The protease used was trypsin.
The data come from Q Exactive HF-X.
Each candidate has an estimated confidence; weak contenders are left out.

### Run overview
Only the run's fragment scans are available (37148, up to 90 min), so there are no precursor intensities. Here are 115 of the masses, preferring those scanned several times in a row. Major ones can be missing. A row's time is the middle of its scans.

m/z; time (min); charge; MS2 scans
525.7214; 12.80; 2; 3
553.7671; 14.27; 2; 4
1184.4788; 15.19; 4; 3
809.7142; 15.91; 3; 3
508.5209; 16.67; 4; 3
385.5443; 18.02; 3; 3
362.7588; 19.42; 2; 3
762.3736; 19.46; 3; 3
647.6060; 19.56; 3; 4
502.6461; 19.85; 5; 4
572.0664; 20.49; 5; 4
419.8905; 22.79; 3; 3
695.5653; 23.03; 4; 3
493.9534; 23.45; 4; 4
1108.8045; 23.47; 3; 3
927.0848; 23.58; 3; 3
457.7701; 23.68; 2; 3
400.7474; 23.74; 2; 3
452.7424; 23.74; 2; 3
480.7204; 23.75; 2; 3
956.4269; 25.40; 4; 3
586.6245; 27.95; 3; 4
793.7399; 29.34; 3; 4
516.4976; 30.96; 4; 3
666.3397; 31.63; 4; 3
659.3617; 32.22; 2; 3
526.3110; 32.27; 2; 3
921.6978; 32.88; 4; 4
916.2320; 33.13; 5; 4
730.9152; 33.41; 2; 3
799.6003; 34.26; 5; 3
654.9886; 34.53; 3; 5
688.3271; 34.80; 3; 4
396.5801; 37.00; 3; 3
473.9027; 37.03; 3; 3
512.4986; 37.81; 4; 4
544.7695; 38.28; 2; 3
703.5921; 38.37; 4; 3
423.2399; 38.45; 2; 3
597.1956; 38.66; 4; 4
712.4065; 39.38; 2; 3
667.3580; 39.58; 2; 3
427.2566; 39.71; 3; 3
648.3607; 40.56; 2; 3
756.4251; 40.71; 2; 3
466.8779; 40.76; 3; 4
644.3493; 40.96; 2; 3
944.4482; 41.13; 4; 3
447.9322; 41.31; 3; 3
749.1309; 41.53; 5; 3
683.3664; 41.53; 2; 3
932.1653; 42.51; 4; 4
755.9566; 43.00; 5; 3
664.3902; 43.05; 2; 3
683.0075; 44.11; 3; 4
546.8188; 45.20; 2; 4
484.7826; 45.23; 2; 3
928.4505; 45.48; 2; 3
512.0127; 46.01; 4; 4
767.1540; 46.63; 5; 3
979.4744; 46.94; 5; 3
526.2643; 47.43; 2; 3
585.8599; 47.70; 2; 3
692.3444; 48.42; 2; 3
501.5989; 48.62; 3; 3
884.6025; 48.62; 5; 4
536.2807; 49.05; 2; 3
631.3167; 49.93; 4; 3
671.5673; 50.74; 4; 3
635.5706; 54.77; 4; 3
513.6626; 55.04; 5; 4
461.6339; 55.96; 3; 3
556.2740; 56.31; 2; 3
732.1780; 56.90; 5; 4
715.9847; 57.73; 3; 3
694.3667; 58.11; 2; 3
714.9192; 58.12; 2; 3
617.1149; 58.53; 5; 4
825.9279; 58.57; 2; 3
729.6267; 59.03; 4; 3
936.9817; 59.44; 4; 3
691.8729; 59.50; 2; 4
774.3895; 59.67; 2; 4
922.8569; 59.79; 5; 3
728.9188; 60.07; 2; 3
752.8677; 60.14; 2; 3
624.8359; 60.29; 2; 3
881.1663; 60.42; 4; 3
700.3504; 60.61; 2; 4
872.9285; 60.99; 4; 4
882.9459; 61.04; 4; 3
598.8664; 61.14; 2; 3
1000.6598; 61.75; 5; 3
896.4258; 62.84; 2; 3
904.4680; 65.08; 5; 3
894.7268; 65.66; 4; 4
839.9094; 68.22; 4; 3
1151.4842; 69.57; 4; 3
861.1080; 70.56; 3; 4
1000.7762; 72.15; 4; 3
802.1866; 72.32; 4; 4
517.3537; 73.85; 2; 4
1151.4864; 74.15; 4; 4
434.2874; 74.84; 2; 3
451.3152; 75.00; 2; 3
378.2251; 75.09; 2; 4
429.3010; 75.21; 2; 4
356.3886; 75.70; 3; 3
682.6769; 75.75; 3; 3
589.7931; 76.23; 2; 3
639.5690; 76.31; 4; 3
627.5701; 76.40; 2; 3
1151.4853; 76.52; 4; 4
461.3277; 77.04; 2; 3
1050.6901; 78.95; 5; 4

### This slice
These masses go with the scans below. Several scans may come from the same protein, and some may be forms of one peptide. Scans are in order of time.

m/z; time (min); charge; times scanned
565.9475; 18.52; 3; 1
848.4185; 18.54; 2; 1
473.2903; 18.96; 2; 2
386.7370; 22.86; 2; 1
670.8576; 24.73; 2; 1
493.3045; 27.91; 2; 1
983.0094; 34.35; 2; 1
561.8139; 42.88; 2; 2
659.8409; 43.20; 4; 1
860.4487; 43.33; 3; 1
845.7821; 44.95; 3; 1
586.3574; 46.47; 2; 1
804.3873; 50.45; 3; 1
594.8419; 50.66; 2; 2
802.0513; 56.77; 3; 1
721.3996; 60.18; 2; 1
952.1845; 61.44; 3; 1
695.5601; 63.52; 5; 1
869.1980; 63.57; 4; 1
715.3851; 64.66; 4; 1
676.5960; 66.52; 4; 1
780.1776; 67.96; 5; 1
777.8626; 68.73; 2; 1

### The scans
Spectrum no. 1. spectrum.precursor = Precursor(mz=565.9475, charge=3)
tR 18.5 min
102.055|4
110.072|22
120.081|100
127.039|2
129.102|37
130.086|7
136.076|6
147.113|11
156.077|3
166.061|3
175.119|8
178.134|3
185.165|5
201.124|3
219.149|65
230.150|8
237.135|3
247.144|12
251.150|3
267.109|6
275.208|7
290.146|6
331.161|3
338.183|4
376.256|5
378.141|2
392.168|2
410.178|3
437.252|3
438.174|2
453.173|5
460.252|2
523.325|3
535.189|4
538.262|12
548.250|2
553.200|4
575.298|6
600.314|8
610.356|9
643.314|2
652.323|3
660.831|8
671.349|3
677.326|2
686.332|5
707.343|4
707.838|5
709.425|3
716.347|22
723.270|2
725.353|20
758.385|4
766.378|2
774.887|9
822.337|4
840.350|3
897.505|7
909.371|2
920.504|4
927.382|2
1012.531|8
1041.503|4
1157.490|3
Matched peaks: 147.113 [y1 +K] | 275.208 [y2 +K] | 376.256 [y3 +T] | 523.325 [y4 +F] | 610.356 [y5 +S] | 709.425 [y6 +V] | 897.505 [y8 +ST] | 1012.531 [y9 +D] | 575.298 [y10^2 +H] | 660.831 [y12^2 +GN] | 725.353 [y13^2 +E] | 774.887 [y14^2 +V] | 247.144 [b2 +FV] | 129.102 [y1-H2O] | 130.086 [y1-NH3] | 652.323 [y12-NH3^2] | 716.347 [y13-H2O^2] | 766.378 [y14-NH3^2] | 219.149 [a2] | 201.124 [int. TV] | 230.150 [int. TK] | 438.174 [int. EGNH] | 102.055 [imm. E] | 110.072 [imm. H] | 120.081 [imm. F]
What it could be: {"FVEGNHDSTVSFTKK": "99%"}

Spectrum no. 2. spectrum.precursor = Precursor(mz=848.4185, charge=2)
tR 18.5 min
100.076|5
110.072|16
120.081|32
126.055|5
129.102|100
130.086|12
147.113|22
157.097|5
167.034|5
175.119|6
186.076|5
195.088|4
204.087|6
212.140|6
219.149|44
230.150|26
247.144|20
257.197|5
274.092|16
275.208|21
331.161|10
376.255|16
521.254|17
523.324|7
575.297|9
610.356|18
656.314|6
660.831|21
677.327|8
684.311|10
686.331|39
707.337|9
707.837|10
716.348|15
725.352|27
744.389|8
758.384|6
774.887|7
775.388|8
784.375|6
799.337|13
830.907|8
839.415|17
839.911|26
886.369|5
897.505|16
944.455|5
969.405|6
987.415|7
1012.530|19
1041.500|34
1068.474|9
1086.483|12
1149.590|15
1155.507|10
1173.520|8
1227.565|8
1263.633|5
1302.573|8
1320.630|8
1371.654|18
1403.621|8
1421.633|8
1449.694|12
Same neutral mass as scan 1, in a different charge state and at about the same time. The peaks in common include that scan's y4, y5, y8, y9, y10^2, y12^2, y13^2 and y14^2.
Matched peaks: 147.113 [y1 +K] | 275.208 [y2 +K] | 376.255 [y3 +T] | 523.324 [y4 +F] | 610.356 [y5 +S] | 897.505 [y8 +STV] | 1012.530 [y9 +D] | 1149.590 [y10 +H] | 575.297 [y10^2] | 1263.633 [y11 +N] | 660.831 [y12^2 +G] | 1449.694 [y13 +E] | 725.352 [y13^2] | 774.887 [y14^2 +V] | 247.144 [b2 +FV] | 684.311 [b6] | 799.337 [b7 +D] | 886.369 [b8 +S] | 987.415 [b9 +T] | 1086.483 [b10 +V] | 1173.520 [b11 +S] | 1421.633 [b13 +FT] | 129.102 [y1-H2O] | 130.086 [y1-NH3] | 257.197 [y2-H2O] | 716.348 [y13-H2O^2] | 969.405 [b9-H2O] | 1068.474 [b10-H2O] | 1155.507 [b11-H2O] | 1302.573 [b12-H2O] | 1403.621 [b13-H2O] | 219.149 [a2] | 656.314 [a6] | 839.415 [p-H2O^2] | 839.911 [p-NH3^2] | 212.140 [int. TK-H2O] | 230.150 [int. TK] | 110.072 [imm. H] | 120.081 [imm. F] | 775.388 [y14^2 13C]
What it could be: {"FVEGNHDSTVSFTKK": "99%"}

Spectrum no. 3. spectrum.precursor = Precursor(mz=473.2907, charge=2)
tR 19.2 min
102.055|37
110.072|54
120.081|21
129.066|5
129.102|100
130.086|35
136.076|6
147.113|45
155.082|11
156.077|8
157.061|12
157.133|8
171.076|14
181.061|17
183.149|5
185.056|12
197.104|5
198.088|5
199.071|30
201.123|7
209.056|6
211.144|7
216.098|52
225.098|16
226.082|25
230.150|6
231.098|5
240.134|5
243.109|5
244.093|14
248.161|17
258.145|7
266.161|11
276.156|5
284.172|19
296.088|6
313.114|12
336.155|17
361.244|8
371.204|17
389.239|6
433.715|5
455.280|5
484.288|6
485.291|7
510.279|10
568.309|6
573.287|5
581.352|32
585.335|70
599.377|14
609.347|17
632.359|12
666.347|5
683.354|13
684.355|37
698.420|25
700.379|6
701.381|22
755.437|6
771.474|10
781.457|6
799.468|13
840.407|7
Matched peaks: 147.113 [y1 +K] | 248.161 [y2 +T] | 361.244 [y3 +L] | 585.335 [b6] | 698.420 [b7 +L] | 799.468 [b8 +T] | 129.102 [y1-H2O] | 130.086 [y1-NH3] | 230.150 [y2-H2O] | 568.309 [b6-NH3] | 781.457 [b8-H2O] | 771.474 [a8]
What it could be: {"KNVTAALTK": "40%"}

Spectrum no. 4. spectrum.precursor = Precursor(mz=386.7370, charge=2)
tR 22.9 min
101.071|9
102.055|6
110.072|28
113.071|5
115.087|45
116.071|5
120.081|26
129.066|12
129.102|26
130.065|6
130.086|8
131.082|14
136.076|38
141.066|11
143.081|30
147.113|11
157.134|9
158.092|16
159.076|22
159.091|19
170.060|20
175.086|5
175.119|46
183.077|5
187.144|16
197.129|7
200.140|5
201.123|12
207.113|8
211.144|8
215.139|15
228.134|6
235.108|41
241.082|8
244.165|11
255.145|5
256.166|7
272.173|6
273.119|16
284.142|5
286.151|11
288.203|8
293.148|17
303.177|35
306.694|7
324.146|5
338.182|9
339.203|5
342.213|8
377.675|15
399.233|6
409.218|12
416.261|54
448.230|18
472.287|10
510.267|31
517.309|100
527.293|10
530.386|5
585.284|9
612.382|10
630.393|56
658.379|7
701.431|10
Matched peaks: 175.119 [y1 +R] | 303.177 [y2 +Q] | 416.261 [y3 +L] | 517.309 [y4 +T] | 630.393 [y5 +L] | 701.431 [y6 +A] | 143.081 [b2 +AA] | 256.166 [b3 +L] | 158.092 [y1-NH3] | 286.151 [y2-NH3] | 399.233 [y3-NH3] | 612.382 [y5-H2O] | 306.694 [y5-H2O^2] | 342.213 [y6-H2O^2] | 339.203 [b4-H2O] | 115.087 [a2] | 187.144 [int. LT-CO] | 197.129 [int. LT-H2O] | 215.139 [int. LT] | 101.071 [imm. Q]
What it could be: {"AALTLQR": "35%", "AAITLQR": "30%", "AALTIQR": "30%"}

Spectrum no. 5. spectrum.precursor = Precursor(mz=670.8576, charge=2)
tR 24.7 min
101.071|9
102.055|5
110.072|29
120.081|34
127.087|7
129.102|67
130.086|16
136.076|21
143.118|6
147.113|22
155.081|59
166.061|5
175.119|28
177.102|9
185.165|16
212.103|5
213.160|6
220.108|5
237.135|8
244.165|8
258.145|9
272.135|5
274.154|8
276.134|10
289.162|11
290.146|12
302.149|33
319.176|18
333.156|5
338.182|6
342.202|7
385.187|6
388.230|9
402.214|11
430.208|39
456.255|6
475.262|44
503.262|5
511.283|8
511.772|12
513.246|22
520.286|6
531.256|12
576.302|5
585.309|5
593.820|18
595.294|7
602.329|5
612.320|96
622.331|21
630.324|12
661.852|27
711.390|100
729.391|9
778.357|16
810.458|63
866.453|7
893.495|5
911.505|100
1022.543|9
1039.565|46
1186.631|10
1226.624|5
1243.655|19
Matched peaks: 175.119 [y1 +R] | 289.162 [y2 +N] | 388.230 [y3 +V] | 475.262 [y4 +S] | 612.320 [y5 +H] | 711.390 [y6 +V] | 810.458 [y7 +V] | 911.505 [y8 +T] | 456.255 [y8^2] | 1039.565 [y9 +Q] | 520.286 [y9^2] | 1186.631 [y10 +F] | 593.820 [y10^2] | 1243.655 [y11 +G] | 622.331 [y11^2] | 155.081 [b2 +PG] | 302.149 [b3 +F] | 430.208 [b4 +Q] | 531.256 [b5 +T] | 630.324 [b6 +V] | 729.391 [b7 +V] | 866.453 [b8 +H] | 272.135 [y2-NH3] | 595.294 [y5-NH3] | 893.495 [y8-H2O] | 1022.543 [y9-NH3] | 511.283 [y9-H2O^2] | 511.772 [y9-NH3^2] | 585.309 [y10-NH3^2] | 1226.624 [y11-NH3] | 513.246 [b5-H2O] | 127.087 [a2] | 274.154 [a3] | 402.214 [a4] | 503.262 [a5] | 602.329 [a6] | 661.852 [p-H2O^2] | 237.135 [int. VH] | 276.134 [int. FQ] | 333.156 [int. GFQ] | 101.071 [imm. Q] | 110.072 [imm. H] | 120.081 [imm. F]
What it could be: {"PGFQTVVHSVNR": "99%"}

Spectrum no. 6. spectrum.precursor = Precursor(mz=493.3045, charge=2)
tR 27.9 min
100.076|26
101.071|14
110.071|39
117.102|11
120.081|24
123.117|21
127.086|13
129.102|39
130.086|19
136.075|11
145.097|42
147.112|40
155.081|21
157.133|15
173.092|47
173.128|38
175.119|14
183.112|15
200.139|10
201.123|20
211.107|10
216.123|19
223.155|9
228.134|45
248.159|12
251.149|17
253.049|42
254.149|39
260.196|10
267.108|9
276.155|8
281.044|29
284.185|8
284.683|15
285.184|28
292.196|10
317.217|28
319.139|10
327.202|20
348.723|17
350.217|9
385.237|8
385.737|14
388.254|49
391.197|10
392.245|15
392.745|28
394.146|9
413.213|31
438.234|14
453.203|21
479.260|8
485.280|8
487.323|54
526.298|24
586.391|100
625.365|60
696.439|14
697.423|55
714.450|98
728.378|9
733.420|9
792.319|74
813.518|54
Matched peaks: 147.112 [y1 +K] | 260.196 [y2 +L] | 317.217 [y3 +G] | 388.254 [y4 +A] | 487.323 [y5 +V] | 586.391 [y6 +V] | 714.450 [y7 +Q] | 813.518 [y8 +V] | 173.092 [b2 +AT] | 129.102 [y1-H2O] | 130.086 [y1-NH3] | 285.184 [y6-NH3^2] | 697.423 [y7-NH3] | 155.081 [b2-H2O] | 254.149 [b3-H2O] | 145.097 [a2] | 173.128 [int. TV-CO] | 183.112 [int. TV-H2O] | 200.139 [int. VQ-CO] | 201.123 [int. TV] | 228.134 [int. VQ] | 327.202 [int. VQV] | 101.071 [imm. Q]
What it could be: {"ATVQVVAGLK": "99%"}

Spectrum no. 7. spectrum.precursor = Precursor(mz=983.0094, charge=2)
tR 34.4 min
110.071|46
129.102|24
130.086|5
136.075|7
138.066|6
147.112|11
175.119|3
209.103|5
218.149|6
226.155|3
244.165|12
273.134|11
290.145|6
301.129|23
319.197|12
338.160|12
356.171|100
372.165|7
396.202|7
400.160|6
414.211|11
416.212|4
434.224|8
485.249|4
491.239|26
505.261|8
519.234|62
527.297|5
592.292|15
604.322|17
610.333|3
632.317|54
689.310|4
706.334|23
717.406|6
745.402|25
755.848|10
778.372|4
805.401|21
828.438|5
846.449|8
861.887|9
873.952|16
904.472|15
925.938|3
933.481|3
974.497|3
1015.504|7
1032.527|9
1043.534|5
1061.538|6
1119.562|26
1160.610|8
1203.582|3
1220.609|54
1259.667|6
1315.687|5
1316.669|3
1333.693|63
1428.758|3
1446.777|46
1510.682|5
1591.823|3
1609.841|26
Matched peaks: 147.112 [y1 +K] | 218.149 [y2 +A] | 319.197 [y3 +T] | 434.224 [y4 +D] | 505.261 [y5 +A] | 592.292 [y6 +S] | 706.334 [y7 +N] | 805.401 [y8 +V] | 904.472 [y9 +V] | 1032.527 [y10 +Q] | 1119.562 [y11 +S] | 1220.609 [y12 +T] | 1333.693 [y13 +I] | 1446.777 [y14 +I] | 1609.841 [y15 +Y] | 873.952 [y16^2 +H] | 356.171 [b3 +FAH] | 519.234 [b4 +Y] | 632.317 [b5 +I] | 745.402 [b6 +I] | 846.449 [b7 +T] | 933.481 [b8 +S] | 1061.538 [b9 +Q] | 1160.610 [b10 +V] | 1259.667 [b11 +V] | 129.102 [y1-H2O] | 130.086 [y1-NH3] | 416.212 [y4-H2O] | 689.310 [y7-NH3] | 1015.504 [y10-NH3] | 1203.582 [y12-NH3] | 1315.687 [y13-H2O] | 1316.669 [y13-NH3] | 1428.758 [y14-H2O] | 1591.823 [y15-H2O] | 338.160 [b3-H2O] | 828.438 [b7-H2O] | 1043.534 [b9-H2O] | 491.239 [a4] | 604.322 [a5] | 717.406 [a6] | 974.497 [p-NH3^2] | 209.103 [int. AH] | 273.134 [int. HY-CO] | 301.129 [int. HY] | 372.165 [int. AHY] | 414.211 [int. HYI] | 485.249 [int. AHYI] | 527.297 [int. HYII] | 110.071 [imm. H] | 136.075 [imm. Y]
What it could be: {"FAHYIITSQVVNSADTAK": "99%"}

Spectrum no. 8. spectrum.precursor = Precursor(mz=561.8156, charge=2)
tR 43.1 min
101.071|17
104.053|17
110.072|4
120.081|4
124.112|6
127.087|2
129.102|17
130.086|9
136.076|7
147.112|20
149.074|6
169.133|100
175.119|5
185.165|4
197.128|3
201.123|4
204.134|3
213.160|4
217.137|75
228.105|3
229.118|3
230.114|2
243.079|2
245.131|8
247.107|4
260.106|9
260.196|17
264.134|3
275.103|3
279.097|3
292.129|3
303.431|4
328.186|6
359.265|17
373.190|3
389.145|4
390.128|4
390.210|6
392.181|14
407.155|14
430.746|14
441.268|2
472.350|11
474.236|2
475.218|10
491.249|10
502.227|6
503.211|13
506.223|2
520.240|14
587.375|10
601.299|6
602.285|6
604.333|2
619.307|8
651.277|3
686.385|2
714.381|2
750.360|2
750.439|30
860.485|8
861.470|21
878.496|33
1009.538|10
Matched peaks: 147.112 [y1 +K] | 260.196 [y2 +I] | 359.265 [y3 +V] | 472.350 [y4 +I] | 587.375 [y5 +D] | 750.439 [y6 +Y] | 878.496 [y7 +Q] | 1009.538 [y8 +M] | 245.131 [b2 +LM] | 373.190 [b3 +Q] | 651.277 [b5 +YD] | 129.102 [y1-H2O] | 130.086 [y1-NH3] | 860.485 [y7-H2O] | 861.470 [y7-NH3] | 430.746 [y7-H2O^2] | 217.137 [a2] | 185.165 [int. IV-CO] | 201.123 [int. DI-CO] | 213.160 [int. IV] | 229.118 [int. DI] | 260.106 [int. MQ] | 264.134 [int. QY-CO] | 279.097 [int. YD] | 292.129 [int. QY] | 328.186 [int. DIV] | 392.181 [int. YDI] | 407.155 [int. QYD] | 441.268 [int. DIVI] | 491.249 [int. YDIV] | 520.240 [int. QYDI] | 101.071 [imm. Q] | 104.053 [imm. M] | 136.076 [imm. Y]
What it could be: {"LMQYDIVIK": "99%"}

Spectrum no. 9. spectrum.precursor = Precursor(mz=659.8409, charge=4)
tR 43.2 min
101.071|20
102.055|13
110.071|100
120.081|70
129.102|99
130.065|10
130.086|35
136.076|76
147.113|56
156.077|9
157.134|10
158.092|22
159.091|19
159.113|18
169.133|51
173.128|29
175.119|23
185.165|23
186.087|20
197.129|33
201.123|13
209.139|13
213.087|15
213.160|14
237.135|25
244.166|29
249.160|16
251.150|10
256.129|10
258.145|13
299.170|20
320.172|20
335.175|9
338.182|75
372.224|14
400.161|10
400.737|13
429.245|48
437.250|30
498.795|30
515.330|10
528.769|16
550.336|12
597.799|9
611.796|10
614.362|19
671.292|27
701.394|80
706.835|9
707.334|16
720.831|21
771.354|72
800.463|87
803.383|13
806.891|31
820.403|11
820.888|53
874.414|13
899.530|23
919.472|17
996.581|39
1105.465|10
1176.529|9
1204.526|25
Matched peaks: 147.113 [y1 +K] | 372.224 [y3 +PQ] | 429.245 [y4 +G] | 614.362 [y5 +K(cam)] | 701.394 [y6 +S] | 800.463 [y7 +V] | 400.737 [y7^2] | 899.530 [y8 +V] | 996.581 [y9 +P] | 498.795 [y9^2] | 201.123 [b2 +SL] | 338.182 [b3 +H] | 437.250 [b4 +V] | 550.336 [b5 +L] | 611.796 [b11^2] | 771.354 [b14^2 +FDG] | 820.888 [b15^2 +V] | 129.102 [y1-H2O] | 130.086 [y1-NH3] | 258.145 [y2-NH3] | 299.170 [y5-NH3^2] | 320.172 [b3-H2O] | 173.128 [a2] | 169.133 [int. VP-CO] | 185.165 [int. VL-CO] | 197.129 [int. VP] | 209.139 [int. HV-CO] | 213.160 [int. VL] | 237.135 [int. HV] | 251.150 [int. LH] | 400.161 [int. HFD] | 101.071 [imm. Q] | 110.071 [imm. H] | 120.081 [imm. F]
What it could be: {"SLHVLDTFDGHFDGVPVVSK(cam)GPQK": "90%"}

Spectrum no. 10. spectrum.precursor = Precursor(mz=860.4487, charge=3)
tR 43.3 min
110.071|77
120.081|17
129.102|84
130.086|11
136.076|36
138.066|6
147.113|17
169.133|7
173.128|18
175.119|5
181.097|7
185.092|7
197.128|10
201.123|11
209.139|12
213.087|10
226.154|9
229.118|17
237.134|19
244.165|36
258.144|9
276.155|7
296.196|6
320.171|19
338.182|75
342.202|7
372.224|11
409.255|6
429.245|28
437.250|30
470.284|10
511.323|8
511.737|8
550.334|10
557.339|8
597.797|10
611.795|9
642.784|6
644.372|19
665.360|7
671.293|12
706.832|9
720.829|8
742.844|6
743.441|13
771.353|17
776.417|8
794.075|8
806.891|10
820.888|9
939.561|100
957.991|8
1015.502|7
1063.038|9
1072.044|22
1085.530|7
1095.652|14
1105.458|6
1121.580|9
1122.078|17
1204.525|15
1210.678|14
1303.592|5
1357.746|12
Against scan 9, this peptide measures about 57.01 Da lighter. The peaks in common include scan 9's b4, b5, b11^2, b14^2, b15^2, y1, y3 and y4. Shifted by that mass, divided by the ion's charge: scan 9's y5 to 557.339, y6 to 644.372, y7 to 743.441, y9 to 939.561, y9^2 to 470.284.
Matched peaks: 147.113 [y1 +K] | 372.224 [y3 +PQ] | 429.245 [y4 +G] | 557.339 [y5 +K] | 644.372 [y6 +S] | 743.441 [y7 +V] | 939.561 [y9 +PV] | 470.284 [y9^2] | 1095.652 [y11 +GV] | 1210.678 [y12 +D] | 1357.746 [y13 +F] | 776.417 [y15^2 +GH] | 957.991 [y18^2 +TFD] | 1015.502 [y19^2 +D] | 1072.044 [y20^2 +L] | 1121.580 [y21^2 +V] | 201.123 [b2 +SL] | 338.182 [b3 +H] | 437.250 [b4 +V] | 550.334 [b5 +L] | 665.360 [b6 +D] | 1085.530 [b10] | 611.795 [b11^2 +H] | 742.844 [b13^2 +FD] | 771.353 [b14^2 +G] | 820.888 [b15^2 +V] | 129.102 [y1-H2O] | 130.086 [y1-NH3] | 258.144 [y2-NH3] | 1063.038 [y20-H2O^2] | 320.171 [b3-H2O] | 173.128 [a2] | 409.255 [a4] | 169.133 [int. VP-CO] | 197.128 [int. VP] | 209.139 [int. HV-CO] | 229.118 [int. LD] | 237.134 [int. HV] | 296.196 [int. VPV] | 511.323 [int. PVVSK] | 110.071 [imm. H] | 120.081 [imm. F] | 1122.078 [y21^2 13C]
What it could be: {"SLHVLDTFDGHFDGVPVVSKGPQK": "98%"}

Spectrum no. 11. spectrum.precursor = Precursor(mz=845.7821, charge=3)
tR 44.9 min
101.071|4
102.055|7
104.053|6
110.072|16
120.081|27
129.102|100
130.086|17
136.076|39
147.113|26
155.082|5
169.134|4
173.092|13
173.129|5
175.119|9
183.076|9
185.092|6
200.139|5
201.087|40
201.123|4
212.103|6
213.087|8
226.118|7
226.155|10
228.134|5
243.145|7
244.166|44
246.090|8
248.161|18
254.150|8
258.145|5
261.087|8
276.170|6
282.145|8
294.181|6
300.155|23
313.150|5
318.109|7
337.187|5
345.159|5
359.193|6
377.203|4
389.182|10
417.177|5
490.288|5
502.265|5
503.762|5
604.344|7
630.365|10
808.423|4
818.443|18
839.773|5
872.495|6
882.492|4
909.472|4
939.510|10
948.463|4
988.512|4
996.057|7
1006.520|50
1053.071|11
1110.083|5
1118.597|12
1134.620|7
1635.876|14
Matched peaks: 147.113 [y1 +K] | 248.161 [y2 +T] | 377.203 [y3 +E] | 490.288 [y4 +L] | 808.423 [y7 +NGF] | 909.472 [y8 +T] | 1006.520 [y9 +P] | 503.762 [y9^2] | 1134.620 [y10 +K] | 1635.876 [y15] | 818.443 [y15^2] | 882.492 [y16^2 +K] | 939.510 [y17^2 +N] | 996.057 [y18^2 +I] | 1053.071 [y19^2 +N] | 1118.597 [y20^2 +M] | 201.087 [b2 +EA] | 300.155 [b3 +V] | 129.102 [y1-H2O] | 130.086 [y1-NH3] | 359.193 [y3-H2O] | 988.512 [y9-H2O] | 1110.083 [y20-NH3^2] | 183.076 [b2-H2O] | 282.145 [b3-H2O] | 102.055 [a1] | 173.092 [a2] | 839.773 [p-H2O^3] | 155.082 [int. PG] | 173.129 [int. SL-CO] | 200.139 [int. NI-CO] | 201.123 [int. SL] | 226.155 [int. KP] | 228.134 [int. NI] | 243.145 [int. NK] | 246.090 [int. MN] | 258.145 [int. GSL] | 276.170 [int. FK] | 313.150 [int. PTN] | 345.159 [int. VMN] | 502.265 [int. PGSLF] | 630.365 [int. PGSLFK] | 104.053 [imm. M] | 120.081 [imm. F]
What it could be: {"EAVMNINKPGSLFKPTNGFLETK": "99%"}

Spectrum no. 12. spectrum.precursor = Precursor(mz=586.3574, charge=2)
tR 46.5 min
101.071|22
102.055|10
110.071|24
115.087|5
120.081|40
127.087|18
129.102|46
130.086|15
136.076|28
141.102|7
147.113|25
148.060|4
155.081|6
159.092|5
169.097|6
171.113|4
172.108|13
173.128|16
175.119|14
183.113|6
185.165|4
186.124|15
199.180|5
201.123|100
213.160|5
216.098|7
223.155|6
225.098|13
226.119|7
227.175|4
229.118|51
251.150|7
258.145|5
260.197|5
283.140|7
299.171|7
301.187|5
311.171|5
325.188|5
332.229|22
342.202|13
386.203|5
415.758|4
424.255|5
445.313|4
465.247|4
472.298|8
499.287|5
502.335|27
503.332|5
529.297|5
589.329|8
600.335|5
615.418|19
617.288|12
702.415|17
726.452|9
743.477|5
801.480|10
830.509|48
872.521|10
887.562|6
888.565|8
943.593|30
Matched peaks: 147.113 [y1 +K] | 332.229 [y2 +K(cam)] | 445.313 [y3 +I] | 502.335 [y4 +G] | 615.418 [y5 +L] | 743.477 [y6 +Q] | 830.509 [y7 +S] | 415.758 [y7^2] | 943.593 [y8 +L] | 472.298 [y8^2] | 229.118 [b2 +DI] | 342.202 [b3 +L] | 129.102 [y1-H2O] | 130.086 [y1-NH3] | 726.452 [y6-NH3] | 201.123 [a2] | 171.113 [int. LG] | 199.180 [int. IL-CO] | 216.098 [int. SQ] | 227.175 [int. IL] | 299.171 [int. QLG] | 386.203 [int. SQLG] | 101.071 [imm. Q]
What it could be: {"DILSQLGIK(cam)K": "90%"}

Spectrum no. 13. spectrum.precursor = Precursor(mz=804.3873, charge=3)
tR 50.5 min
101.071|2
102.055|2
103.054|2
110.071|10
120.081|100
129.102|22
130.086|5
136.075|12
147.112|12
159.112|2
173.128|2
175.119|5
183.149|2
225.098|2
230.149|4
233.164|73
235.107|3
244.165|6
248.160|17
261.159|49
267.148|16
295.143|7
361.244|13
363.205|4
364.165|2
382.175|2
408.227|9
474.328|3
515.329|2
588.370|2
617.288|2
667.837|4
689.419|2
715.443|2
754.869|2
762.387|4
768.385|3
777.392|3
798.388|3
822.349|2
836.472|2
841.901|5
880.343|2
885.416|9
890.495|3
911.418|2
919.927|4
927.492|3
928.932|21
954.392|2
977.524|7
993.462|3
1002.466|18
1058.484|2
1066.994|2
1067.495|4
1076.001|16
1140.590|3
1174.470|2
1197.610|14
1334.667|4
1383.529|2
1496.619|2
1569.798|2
Matched peaks: 147.112 [y1 +K] | 248.160 [y2 +T] | 361.244 [y3 +L] | 474.328 [y4 +I] | 588.370 [y5 +N] | 689.419 [y6 +T] | 890.495 [y8 +SN] | 977.524 [y9 +S] | 1140.590 [y10 +Y] | 1197.610 [y11 +G] | 1334.667 [y12 +H] | 667.837 [y12^2] | 754.869 [y14^2 +SS] | 798.388 [y15^2 +S] | 841.901 [y16^2 +S] | 885.416 [y17^2 +S] | 928.932 [y18^2 +S] | 1002.466 [y19^2 +F] | 1076.001 [y20^2 +F] | 261.159 [b2 +FL] | 408.227 [b3 +F] | 129.102 [y1-H2O] | 130.086 [y1-NH3] | 230.149 [y2-H2O] | 919.927 [y18-H2O^2] | 993.462 [y19-H2O^2] | 1066.994 [y20-H2O^2] | 1067.495 [y20-NH3^2] | 233.164 [a2] | 225.098 [int. SH] | 235.107 [int. FS] | 267.148 [int. FF-CO] | 295.143 [int. FF] | 364.165 [int. FFS-H2O] | 382.175 [int. FFS] | 110.071 [imm. H] | 120.081 [imm. F] | 136.075 [imm. Y]
What it could be: {"FLFFSSSSSSHGYSSNTNILTK": "99%"}

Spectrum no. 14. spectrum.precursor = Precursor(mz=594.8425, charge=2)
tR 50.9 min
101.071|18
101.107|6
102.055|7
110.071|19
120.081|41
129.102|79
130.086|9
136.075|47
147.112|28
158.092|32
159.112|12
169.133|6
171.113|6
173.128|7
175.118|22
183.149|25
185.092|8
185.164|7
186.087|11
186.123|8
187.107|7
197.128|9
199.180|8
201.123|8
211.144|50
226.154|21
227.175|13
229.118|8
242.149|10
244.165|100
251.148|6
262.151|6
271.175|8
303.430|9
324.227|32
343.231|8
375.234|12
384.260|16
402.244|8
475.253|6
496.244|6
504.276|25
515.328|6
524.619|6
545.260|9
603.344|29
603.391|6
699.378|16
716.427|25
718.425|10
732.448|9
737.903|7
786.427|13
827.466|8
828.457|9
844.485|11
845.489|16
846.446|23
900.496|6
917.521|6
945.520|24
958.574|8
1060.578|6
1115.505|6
Matched peaks: 147.112 [y1 +K] | 244.165 [y2 +P] | 343.231 [y3 +V] | 603.391 [y5 +LF] | 1060.578 [y9] | 186.123 [b2 +KG] | 699.378 [b6] | 846.446 [b7 +F] | 945.520 [b8 +V] | 129.102 [y1-H2O] | 130.086 [y1-NH3] | 226.154 [y2-H2O] | 101.107 [a1] | 917.521 [a8] | 475.253 [int. VDLF] | 120.081 [imm. F]
What it could be: {"KGWVDLFVPK": "99%"}

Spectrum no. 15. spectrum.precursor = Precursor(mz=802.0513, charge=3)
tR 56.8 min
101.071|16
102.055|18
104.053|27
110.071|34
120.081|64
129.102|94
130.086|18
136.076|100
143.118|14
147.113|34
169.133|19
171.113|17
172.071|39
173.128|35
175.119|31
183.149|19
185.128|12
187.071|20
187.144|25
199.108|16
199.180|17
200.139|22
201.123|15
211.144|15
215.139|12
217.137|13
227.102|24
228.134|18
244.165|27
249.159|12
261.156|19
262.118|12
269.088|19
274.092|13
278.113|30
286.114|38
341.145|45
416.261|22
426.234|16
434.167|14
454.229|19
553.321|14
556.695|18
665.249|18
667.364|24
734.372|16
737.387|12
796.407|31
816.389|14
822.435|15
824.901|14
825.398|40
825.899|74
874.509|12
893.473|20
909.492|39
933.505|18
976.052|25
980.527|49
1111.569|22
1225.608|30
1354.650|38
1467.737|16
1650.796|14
Matched peaks: 175.119 [y1 +R] | 416.261 [y4 +GLA] | 553.321 [y5 +H] | 667.364 [y6 +N] | 796.407 [y7 +E] | 909.492 [y8 +L] | 980.527 [y9 +A] | 1111.569 [y10 +M] | 1225.608 [y11 +N] | 1354.650 [y12 +E] | 1467.737 [y13 +L] | 734.372 [y13^2] | 172.071 [b2 +GN] | 286.114 [b3 +N] | 269.088 [b3-NH3] | 102.055 [imm. E] | 104.053 [imm. M] | 110.071 [imm. H] | 120.081 [imm. F] | 136.076 [imm. Y]
What it could be: {"GNNLNYNFLENMALENHGLAR": "99%"}

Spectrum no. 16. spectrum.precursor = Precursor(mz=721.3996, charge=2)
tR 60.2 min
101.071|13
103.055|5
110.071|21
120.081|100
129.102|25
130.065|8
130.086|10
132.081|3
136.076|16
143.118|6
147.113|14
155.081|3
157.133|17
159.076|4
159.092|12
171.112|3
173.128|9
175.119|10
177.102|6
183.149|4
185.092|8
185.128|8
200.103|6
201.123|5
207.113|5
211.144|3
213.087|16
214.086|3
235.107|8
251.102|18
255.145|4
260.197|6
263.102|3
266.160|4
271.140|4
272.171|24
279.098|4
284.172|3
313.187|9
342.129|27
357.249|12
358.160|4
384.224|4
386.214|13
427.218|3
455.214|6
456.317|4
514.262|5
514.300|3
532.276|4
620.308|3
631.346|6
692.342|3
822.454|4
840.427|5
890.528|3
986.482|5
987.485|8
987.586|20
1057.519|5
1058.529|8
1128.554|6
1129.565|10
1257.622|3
Matched peaks: 147.113 [y1 +K] | 260.197 [y2 +L] | 357.249 [y3 +P] | 456.317 [y4 +V] | 890.528 [y8] | 987.586 [y9 +P] | 213.087 [b2 +PD] | 342.129 [b3 +E] | 455.214 [b4 +L] | 986.482 [b9] | 129.102 [y1-H2O] | 130.086 [y1-NH3] | 185.092 [a2] | 427.218 [a4] | 358.160 [int. DEL] | 532.276 [int. PFSTV] | 631.346 [int. PFSTVV] | 120.081 [imm. F]
What it could be: {"PDELPFSTVVPLK": "99%"}

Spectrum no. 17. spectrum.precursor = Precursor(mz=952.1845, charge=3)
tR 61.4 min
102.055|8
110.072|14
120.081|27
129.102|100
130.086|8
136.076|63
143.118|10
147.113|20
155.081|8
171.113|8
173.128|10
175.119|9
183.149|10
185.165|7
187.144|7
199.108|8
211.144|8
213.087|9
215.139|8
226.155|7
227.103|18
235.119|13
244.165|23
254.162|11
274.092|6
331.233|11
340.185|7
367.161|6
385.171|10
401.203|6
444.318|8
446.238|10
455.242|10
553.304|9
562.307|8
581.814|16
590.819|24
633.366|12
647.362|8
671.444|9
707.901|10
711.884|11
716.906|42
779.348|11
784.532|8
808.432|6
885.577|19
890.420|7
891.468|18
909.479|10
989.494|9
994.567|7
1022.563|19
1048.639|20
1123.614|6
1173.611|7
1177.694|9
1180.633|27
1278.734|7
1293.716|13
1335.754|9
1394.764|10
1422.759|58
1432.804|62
Matched peaks: 147.113 [y1 +K] | 331.233 [y3 +AL] | 444.318 [y4 +I] | 671.444 [y6 +QV] | 784.532 [y7 +I] | 885.577 [y8 +T] | 1048.639 [y9 +Y] | 1278.734 [y11 +TE] | 1335.754 [y12 +G] | 1432.804 [y13 +P] | 716.906 [y13^2] | 254.162 [b2 +PR] | 808.432 [b8] | 909.479 [b9 +T] | 455.242 [b9^2] | 1022.563 [b10 +I] | 1123.614 [b11 +T] | 562.307 [b11^2] | 1180.633 [b12 +G] | 590.819 [b12^2] | 1293.716 [b13 +L] | 647.362 [b13^2] | 1422.759 [b14 +E] | 711.884 [b14^2] | 129.102 [y1-H2O] | 130.086 [y1-NH3] | 707.901 [y13-H2O^2] | 891.468 [b9-H2O] | 446.238 [b9-H2O^2] | 553.304 [b11-H2O^2] | 581.814 [b12-H2O^2] | 994.567 [a10] | 1394.764 [a14] | 143.118 [int. GL-CO] | 155.081 [int. PG] | 171.113 [int. GL] | 187.144 [int. TI-CO] | 199.108 [int. EP-CO] | 215.139 [int. TI] | 227.103 [int. EP] | 340.185 [int. LEP] | 385.171 [int. EPGT] | 401.203 [int. VTEA] | 102.055 [imm. E] | 136.076 [imm. Y]
What it could be: {"PRPGVTEATITGLEPGTEYTIQVIALK": "90%"}

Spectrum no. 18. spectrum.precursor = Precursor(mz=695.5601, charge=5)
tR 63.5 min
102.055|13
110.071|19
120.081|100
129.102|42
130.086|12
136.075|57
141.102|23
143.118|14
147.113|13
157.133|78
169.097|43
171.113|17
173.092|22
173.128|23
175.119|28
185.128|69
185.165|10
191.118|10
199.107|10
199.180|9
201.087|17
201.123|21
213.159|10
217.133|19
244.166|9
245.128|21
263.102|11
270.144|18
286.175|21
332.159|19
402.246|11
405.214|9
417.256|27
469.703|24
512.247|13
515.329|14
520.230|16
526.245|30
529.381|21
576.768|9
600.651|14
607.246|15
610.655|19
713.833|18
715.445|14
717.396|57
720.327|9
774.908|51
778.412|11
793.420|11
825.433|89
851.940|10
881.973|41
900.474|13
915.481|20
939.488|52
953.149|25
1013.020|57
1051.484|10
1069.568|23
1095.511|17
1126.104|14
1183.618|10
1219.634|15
Matched peaks: 175.119 [y1 +R] | 529.381 [y4 +IIK] | 717.396 [y12^2] | 774.908 [y13^2 +D] | 825.433 [y14^2 +T] | 881.973 [y15^2 +I] | 939.488 [y16^2 +D] | 1013.020 [y17^2 +F] | 1069.568 [y18^2 +I] | 1126.104 [y19^2 +I] | 1183.618 [y20^2 +D] | 953.149 [y25^3] | 185.128 [b2 +AI] | 286.175 [b3 +T] | 157.133 [a2] | 141.102 [int. PA-CO] | 169.097 [int. PA] | 171.113 [int. TP-CO] | 199.107 [int. TP] | 263.102 [int. FD] | 270.144 [int. TPA] | 332.159 [int. PAY] | 607.246 [int. PAN(deam)HAD] | 110.071 [imm. H] | 120.081 [imm. F] | 136.075 [imm. Y]
What it could be: {"AITPAYPAN(deam)HADIIFDITDGNLRDSFDIIKR": "60%", "AITPAYPANHADIIFDITDGNLRDSFDIIKR with an M+1 precursor": "15%"}

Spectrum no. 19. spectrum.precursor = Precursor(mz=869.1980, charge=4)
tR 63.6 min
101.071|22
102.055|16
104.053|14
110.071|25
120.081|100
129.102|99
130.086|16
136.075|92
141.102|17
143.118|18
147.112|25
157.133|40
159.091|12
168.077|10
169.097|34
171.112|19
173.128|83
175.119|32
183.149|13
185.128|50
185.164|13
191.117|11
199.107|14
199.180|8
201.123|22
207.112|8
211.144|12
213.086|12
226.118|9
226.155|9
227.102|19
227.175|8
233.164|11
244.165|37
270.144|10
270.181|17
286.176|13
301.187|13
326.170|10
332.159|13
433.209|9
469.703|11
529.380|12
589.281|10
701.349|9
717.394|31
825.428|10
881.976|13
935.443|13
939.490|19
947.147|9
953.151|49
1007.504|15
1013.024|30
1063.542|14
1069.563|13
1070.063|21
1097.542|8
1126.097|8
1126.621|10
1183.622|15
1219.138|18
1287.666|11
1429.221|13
Matched peaks: 175.119 [y1 +R] | 529.380 [y4 +IIK] | 717.394 [y12^2] | 825.428 [y14^2 +TD] | 881.976 [y15^2 +I] | 939.490 [y16^2 +D] | 1013.024 [y17^2 +F] | 1069.563 [y18^2 +I] | 1126.097 [y19^2 +I] | 1183.622 [y20^2 +D] | 1219.138 [y21^2 +A] | 1287.666 [y22^2 +H] | 1429.221 [y25^2 +PAN(deam)] | 953.151 [y25^3] | 1007.504 [y26^3 +Y] | 1063.542 [y28^3 +PA] | 185.128 [b2 +AI] | 286.176 [b3 +T] | 157.133 [a2] | 141.102 [int. PA-CO] | 169.097 [int. PA] | 171.112 [int. TP-CO] | 199.107 [int. TP] | 199.180 [int. II-CO] | 227.175 [int. II] | 270.144 [int. TPA] | 332.159 [int. PAY] | 433.209 [int. TPAY] | 110.071 [imm. H] | 120.081 [imm. F] | 136.075 [imm. Y] | 1070.063 [y18^2 13C]
What it could be: {"AITPAYPAN(deam)HADIIFDITDGNLRDSFDIIKR": "90%"}

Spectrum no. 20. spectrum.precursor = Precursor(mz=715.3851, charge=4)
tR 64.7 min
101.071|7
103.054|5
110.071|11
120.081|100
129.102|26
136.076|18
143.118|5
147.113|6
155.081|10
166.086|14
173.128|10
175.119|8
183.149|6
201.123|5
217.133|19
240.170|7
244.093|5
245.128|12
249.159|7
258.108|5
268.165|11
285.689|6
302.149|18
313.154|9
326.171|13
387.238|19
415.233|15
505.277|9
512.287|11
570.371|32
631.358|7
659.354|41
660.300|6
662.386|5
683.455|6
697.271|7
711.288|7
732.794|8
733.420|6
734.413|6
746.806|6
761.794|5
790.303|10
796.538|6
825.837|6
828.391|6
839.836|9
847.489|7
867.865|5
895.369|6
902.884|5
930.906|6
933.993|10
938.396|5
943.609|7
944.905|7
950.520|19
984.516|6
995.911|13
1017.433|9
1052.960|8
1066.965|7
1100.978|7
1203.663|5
Matched peaks: 175.119 [y1 +R] | 570.371 [y5] | 285.689 [y5^2] | 683.455 [y6 +I] | 796.538 [y7 +I] | 943.609 [y8 +F] | 950.520 [y16^2] | 660.300 [b6] | 828.391 [b8-H2O] | 268.165 [int. IPG] | 101.071 [imm. Q] | 120.081 [imm. F] | 136.076 [imm. Y]
What it could be: {"NPN(deam)GYLVSIPMQELDDKFIIPGLKR": "65%", "N(deam)PNGYLVSIPMQELDDKFIIPGLKR": "25%"}

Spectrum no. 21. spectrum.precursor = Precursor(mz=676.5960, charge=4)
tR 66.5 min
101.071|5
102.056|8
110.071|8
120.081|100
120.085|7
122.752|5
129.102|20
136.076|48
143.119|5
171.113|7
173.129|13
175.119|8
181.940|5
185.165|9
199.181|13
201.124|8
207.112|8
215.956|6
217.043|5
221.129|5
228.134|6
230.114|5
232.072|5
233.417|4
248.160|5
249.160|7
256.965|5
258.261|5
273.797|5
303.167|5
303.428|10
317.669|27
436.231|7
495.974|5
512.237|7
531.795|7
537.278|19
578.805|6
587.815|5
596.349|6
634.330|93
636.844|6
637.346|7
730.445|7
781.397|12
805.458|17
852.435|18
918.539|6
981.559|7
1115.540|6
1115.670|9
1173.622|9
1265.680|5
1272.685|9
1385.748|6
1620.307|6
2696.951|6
Matched peaks: 175.119 [y1 +R] | 436.231 [y3 +NF] | 537.278 [y4 +T] | 634.330 [y5 +P] | 317.669 [y5^2] | 781.397 [y6 +F] | 852.435 [y7 +A] | 730.445 [b6] | 1173.622 [b10] | 1272.685 [b11 +V] | 636.844 [b11^2] | 199.181 [a2] | 228.134 [int. QV] | 101.071 [imm. Q] | 102.056 [imm. E] | 120.081 [imm. F] | 136.076 [imm. Y] | 637.346 [b11^2 13C]
What it could be: {"LLDKFIEDAQVLYSSEAFPTNFR": "90%"}

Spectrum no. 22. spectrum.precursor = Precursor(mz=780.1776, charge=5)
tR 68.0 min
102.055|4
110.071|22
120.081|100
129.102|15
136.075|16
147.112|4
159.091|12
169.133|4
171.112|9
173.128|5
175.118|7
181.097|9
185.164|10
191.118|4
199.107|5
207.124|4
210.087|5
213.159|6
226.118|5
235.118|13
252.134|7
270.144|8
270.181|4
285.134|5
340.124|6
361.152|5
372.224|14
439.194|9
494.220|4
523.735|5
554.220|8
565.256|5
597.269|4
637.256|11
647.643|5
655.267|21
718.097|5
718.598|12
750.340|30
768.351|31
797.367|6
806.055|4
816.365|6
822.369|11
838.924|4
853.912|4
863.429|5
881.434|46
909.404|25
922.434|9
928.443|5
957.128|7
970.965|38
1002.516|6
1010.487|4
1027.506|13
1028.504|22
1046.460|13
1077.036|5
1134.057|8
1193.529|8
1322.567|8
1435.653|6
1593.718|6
Matched peaks: 175.118 [y1 +R] | 494.220 [y4 +MGM] | 565.256 [y5 +A] | 822.369 [y7 +AW] | 909.404 [y8 +S] | 1046.460 [y9 +H] | 523.735 [y9^2] | 1193.529 [y10 +F] | 597.269 [y10^2] | 1322.567 [y11 +E] | 1435.653 [y12 +I] | 1593.718 [y14 +SA] | 797.367 [y14^2] | 853.912 [y15^2 +L] | 970.965 [y17^2 +PH] | 647.643 [y17^3] | 1077.036 [y19^2 +VL] | 1134.057 [y20^2 +N] | 957.128 [y25^3] | 340.124 [b3 +DSH] | 439.194 [b4 +V] | 554.220 [b5 +D] | 655.267 [b6 +T] | 768.351 [b7 +I] | 881.434 [b8 +L] | 1028.504 [b9 +F] | 922.434 [b16^2] | 1027.506 [b18^2 +LP] | 637.256 [b6-H2O] | 750.340 [b7-H2O] | 863.429 [b8-H2O] | 1010.487 [b9-H2O] | 171.112 [int. PT-CO] | 181.097 [int. PT-H2O] | 185.164 [int. VL-CO] | 199.107 [int. PT] | 207.124 [int. PH-CO] | 213.159 [int. VL] | 235.118 [int. PH] | 252.134 [int. PTA-H2O] | 270.144 [int. PTA] | 285.134 [int. FH] | 361.152 [int. M(ox)NV] | 102.055 [imm. E] | 110.071 [imm. H] | 120.081 [imm. F] | 159.091 [imm. W]
What it could be: {"DSHVDTILFPTAWM(ox)NVLPHLSAIEFHSAWAMGMR": "98%"}

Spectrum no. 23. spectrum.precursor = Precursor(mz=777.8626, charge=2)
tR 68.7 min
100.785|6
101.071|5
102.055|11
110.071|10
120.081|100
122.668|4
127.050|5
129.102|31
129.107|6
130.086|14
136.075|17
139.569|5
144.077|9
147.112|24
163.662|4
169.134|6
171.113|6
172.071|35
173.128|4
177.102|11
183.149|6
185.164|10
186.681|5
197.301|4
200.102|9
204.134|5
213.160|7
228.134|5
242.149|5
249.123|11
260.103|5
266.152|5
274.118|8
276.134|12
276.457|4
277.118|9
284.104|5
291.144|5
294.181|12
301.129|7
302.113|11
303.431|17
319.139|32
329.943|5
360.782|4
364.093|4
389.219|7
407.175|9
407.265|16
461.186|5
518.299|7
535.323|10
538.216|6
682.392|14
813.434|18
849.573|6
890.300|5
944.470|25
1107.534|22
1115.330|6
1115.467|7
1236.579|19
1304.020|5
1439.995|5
Matched peaks: 147.112 [y1 +K] | 294.181 [y2 +F] | 407.265 [y3 +L] | 535.323 [y4 +Q] | 682.392 [y5 +F] | 813.434 [y6 +M] | 944.470 [y7 +M] | 1107.534 [y8 +Y] | 1236.579 [y9 +E] | 172.071 [b2 +NG] | 319.139 [b3 +F] | 129.102 [y1-H2O] | 130.086 [y1-NH3] | 518.299 [y4-NH3] | 301.129 [b3-H2O] | 302.113 [b3-NH3] | 144.077 [a2] | 291.144 [a3] | 242.149 [int. QL] | 249.123 [int. FE-CO] | 276.134 [int. FQ] | 277.118 [int. FE] | 389.219 [int. FQL] | 407.175 [int. MFQ] | 538.216 [int. MMFQ] | 101.071 [imm. Q] | 102.055 [imm. E] | 120.081 [imm. F] | 136.075 [imm. Y]
What it could be: {"NGFEYMMFQLFK": "99%"}

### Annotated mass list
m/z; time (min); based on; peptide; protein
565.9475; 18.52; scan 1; FVEGNHDSTVSFTKK; -
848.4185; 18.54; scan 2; FVEGNHDSTVSFTKK; -
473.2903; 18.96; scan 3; KNVTAALTK (only a guess); -
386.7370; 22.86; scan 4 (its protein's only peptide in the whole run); AALTLQR (I or L uncertain); MYO15A (rests on one peptide)
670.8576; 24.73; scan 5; PGFQTVVHSVNR; -
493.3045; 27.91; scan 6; ATVQVVAGLK; -
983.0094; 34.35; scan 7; FAHYIITSQVVNSADTAK; -
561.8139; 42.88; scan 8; LMQYDIVIK; -
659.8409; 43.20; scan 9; SLHVLDTFDGHFDGVPVVSK(cam)GPQK; -
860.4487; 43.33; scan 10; SLHVLDTFDGHFDGVPVVSKGPQK; -
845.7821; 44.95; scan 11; EAVMNINKPGSLFKPTNGFLETK; -
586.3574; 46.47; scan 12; DILSQLGIK(cam)K; -
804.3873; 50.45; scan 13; FLFFSSSSSSHGYSSNTNILTK; -
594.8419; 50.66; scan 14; KGWVDLFVPK; -
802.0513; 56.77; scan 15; GNNLNYNFLENMALENHGLAR; -
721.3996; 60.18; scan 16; PDELPFSTVVPLK; -
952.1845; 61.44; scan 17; PRPGVTEATITGLEPGTEYTIQVIALK; -
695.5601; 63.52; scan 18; AITPAYPAN(deam)HADIIFDITDGNLRDSFDIIKR (uncertain); -
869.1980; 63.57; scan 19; AITPAYPAN(deam)HADIIFDITDGNLRDSFDIIKR; -
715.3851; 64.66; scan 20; NPN(deam)GYLVSIPMQELDDKFIIPGLKR (site uncertain); -
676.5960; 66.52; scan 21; LLDKFIEDAQVLYSSEAFPTNFR; -
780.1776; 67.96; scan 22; DSHVDTILFPTAWM(ox)NVLPHLSAIEFHSAWAMGMR; -
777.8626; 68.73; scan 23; NGFEYMMFQLFK; -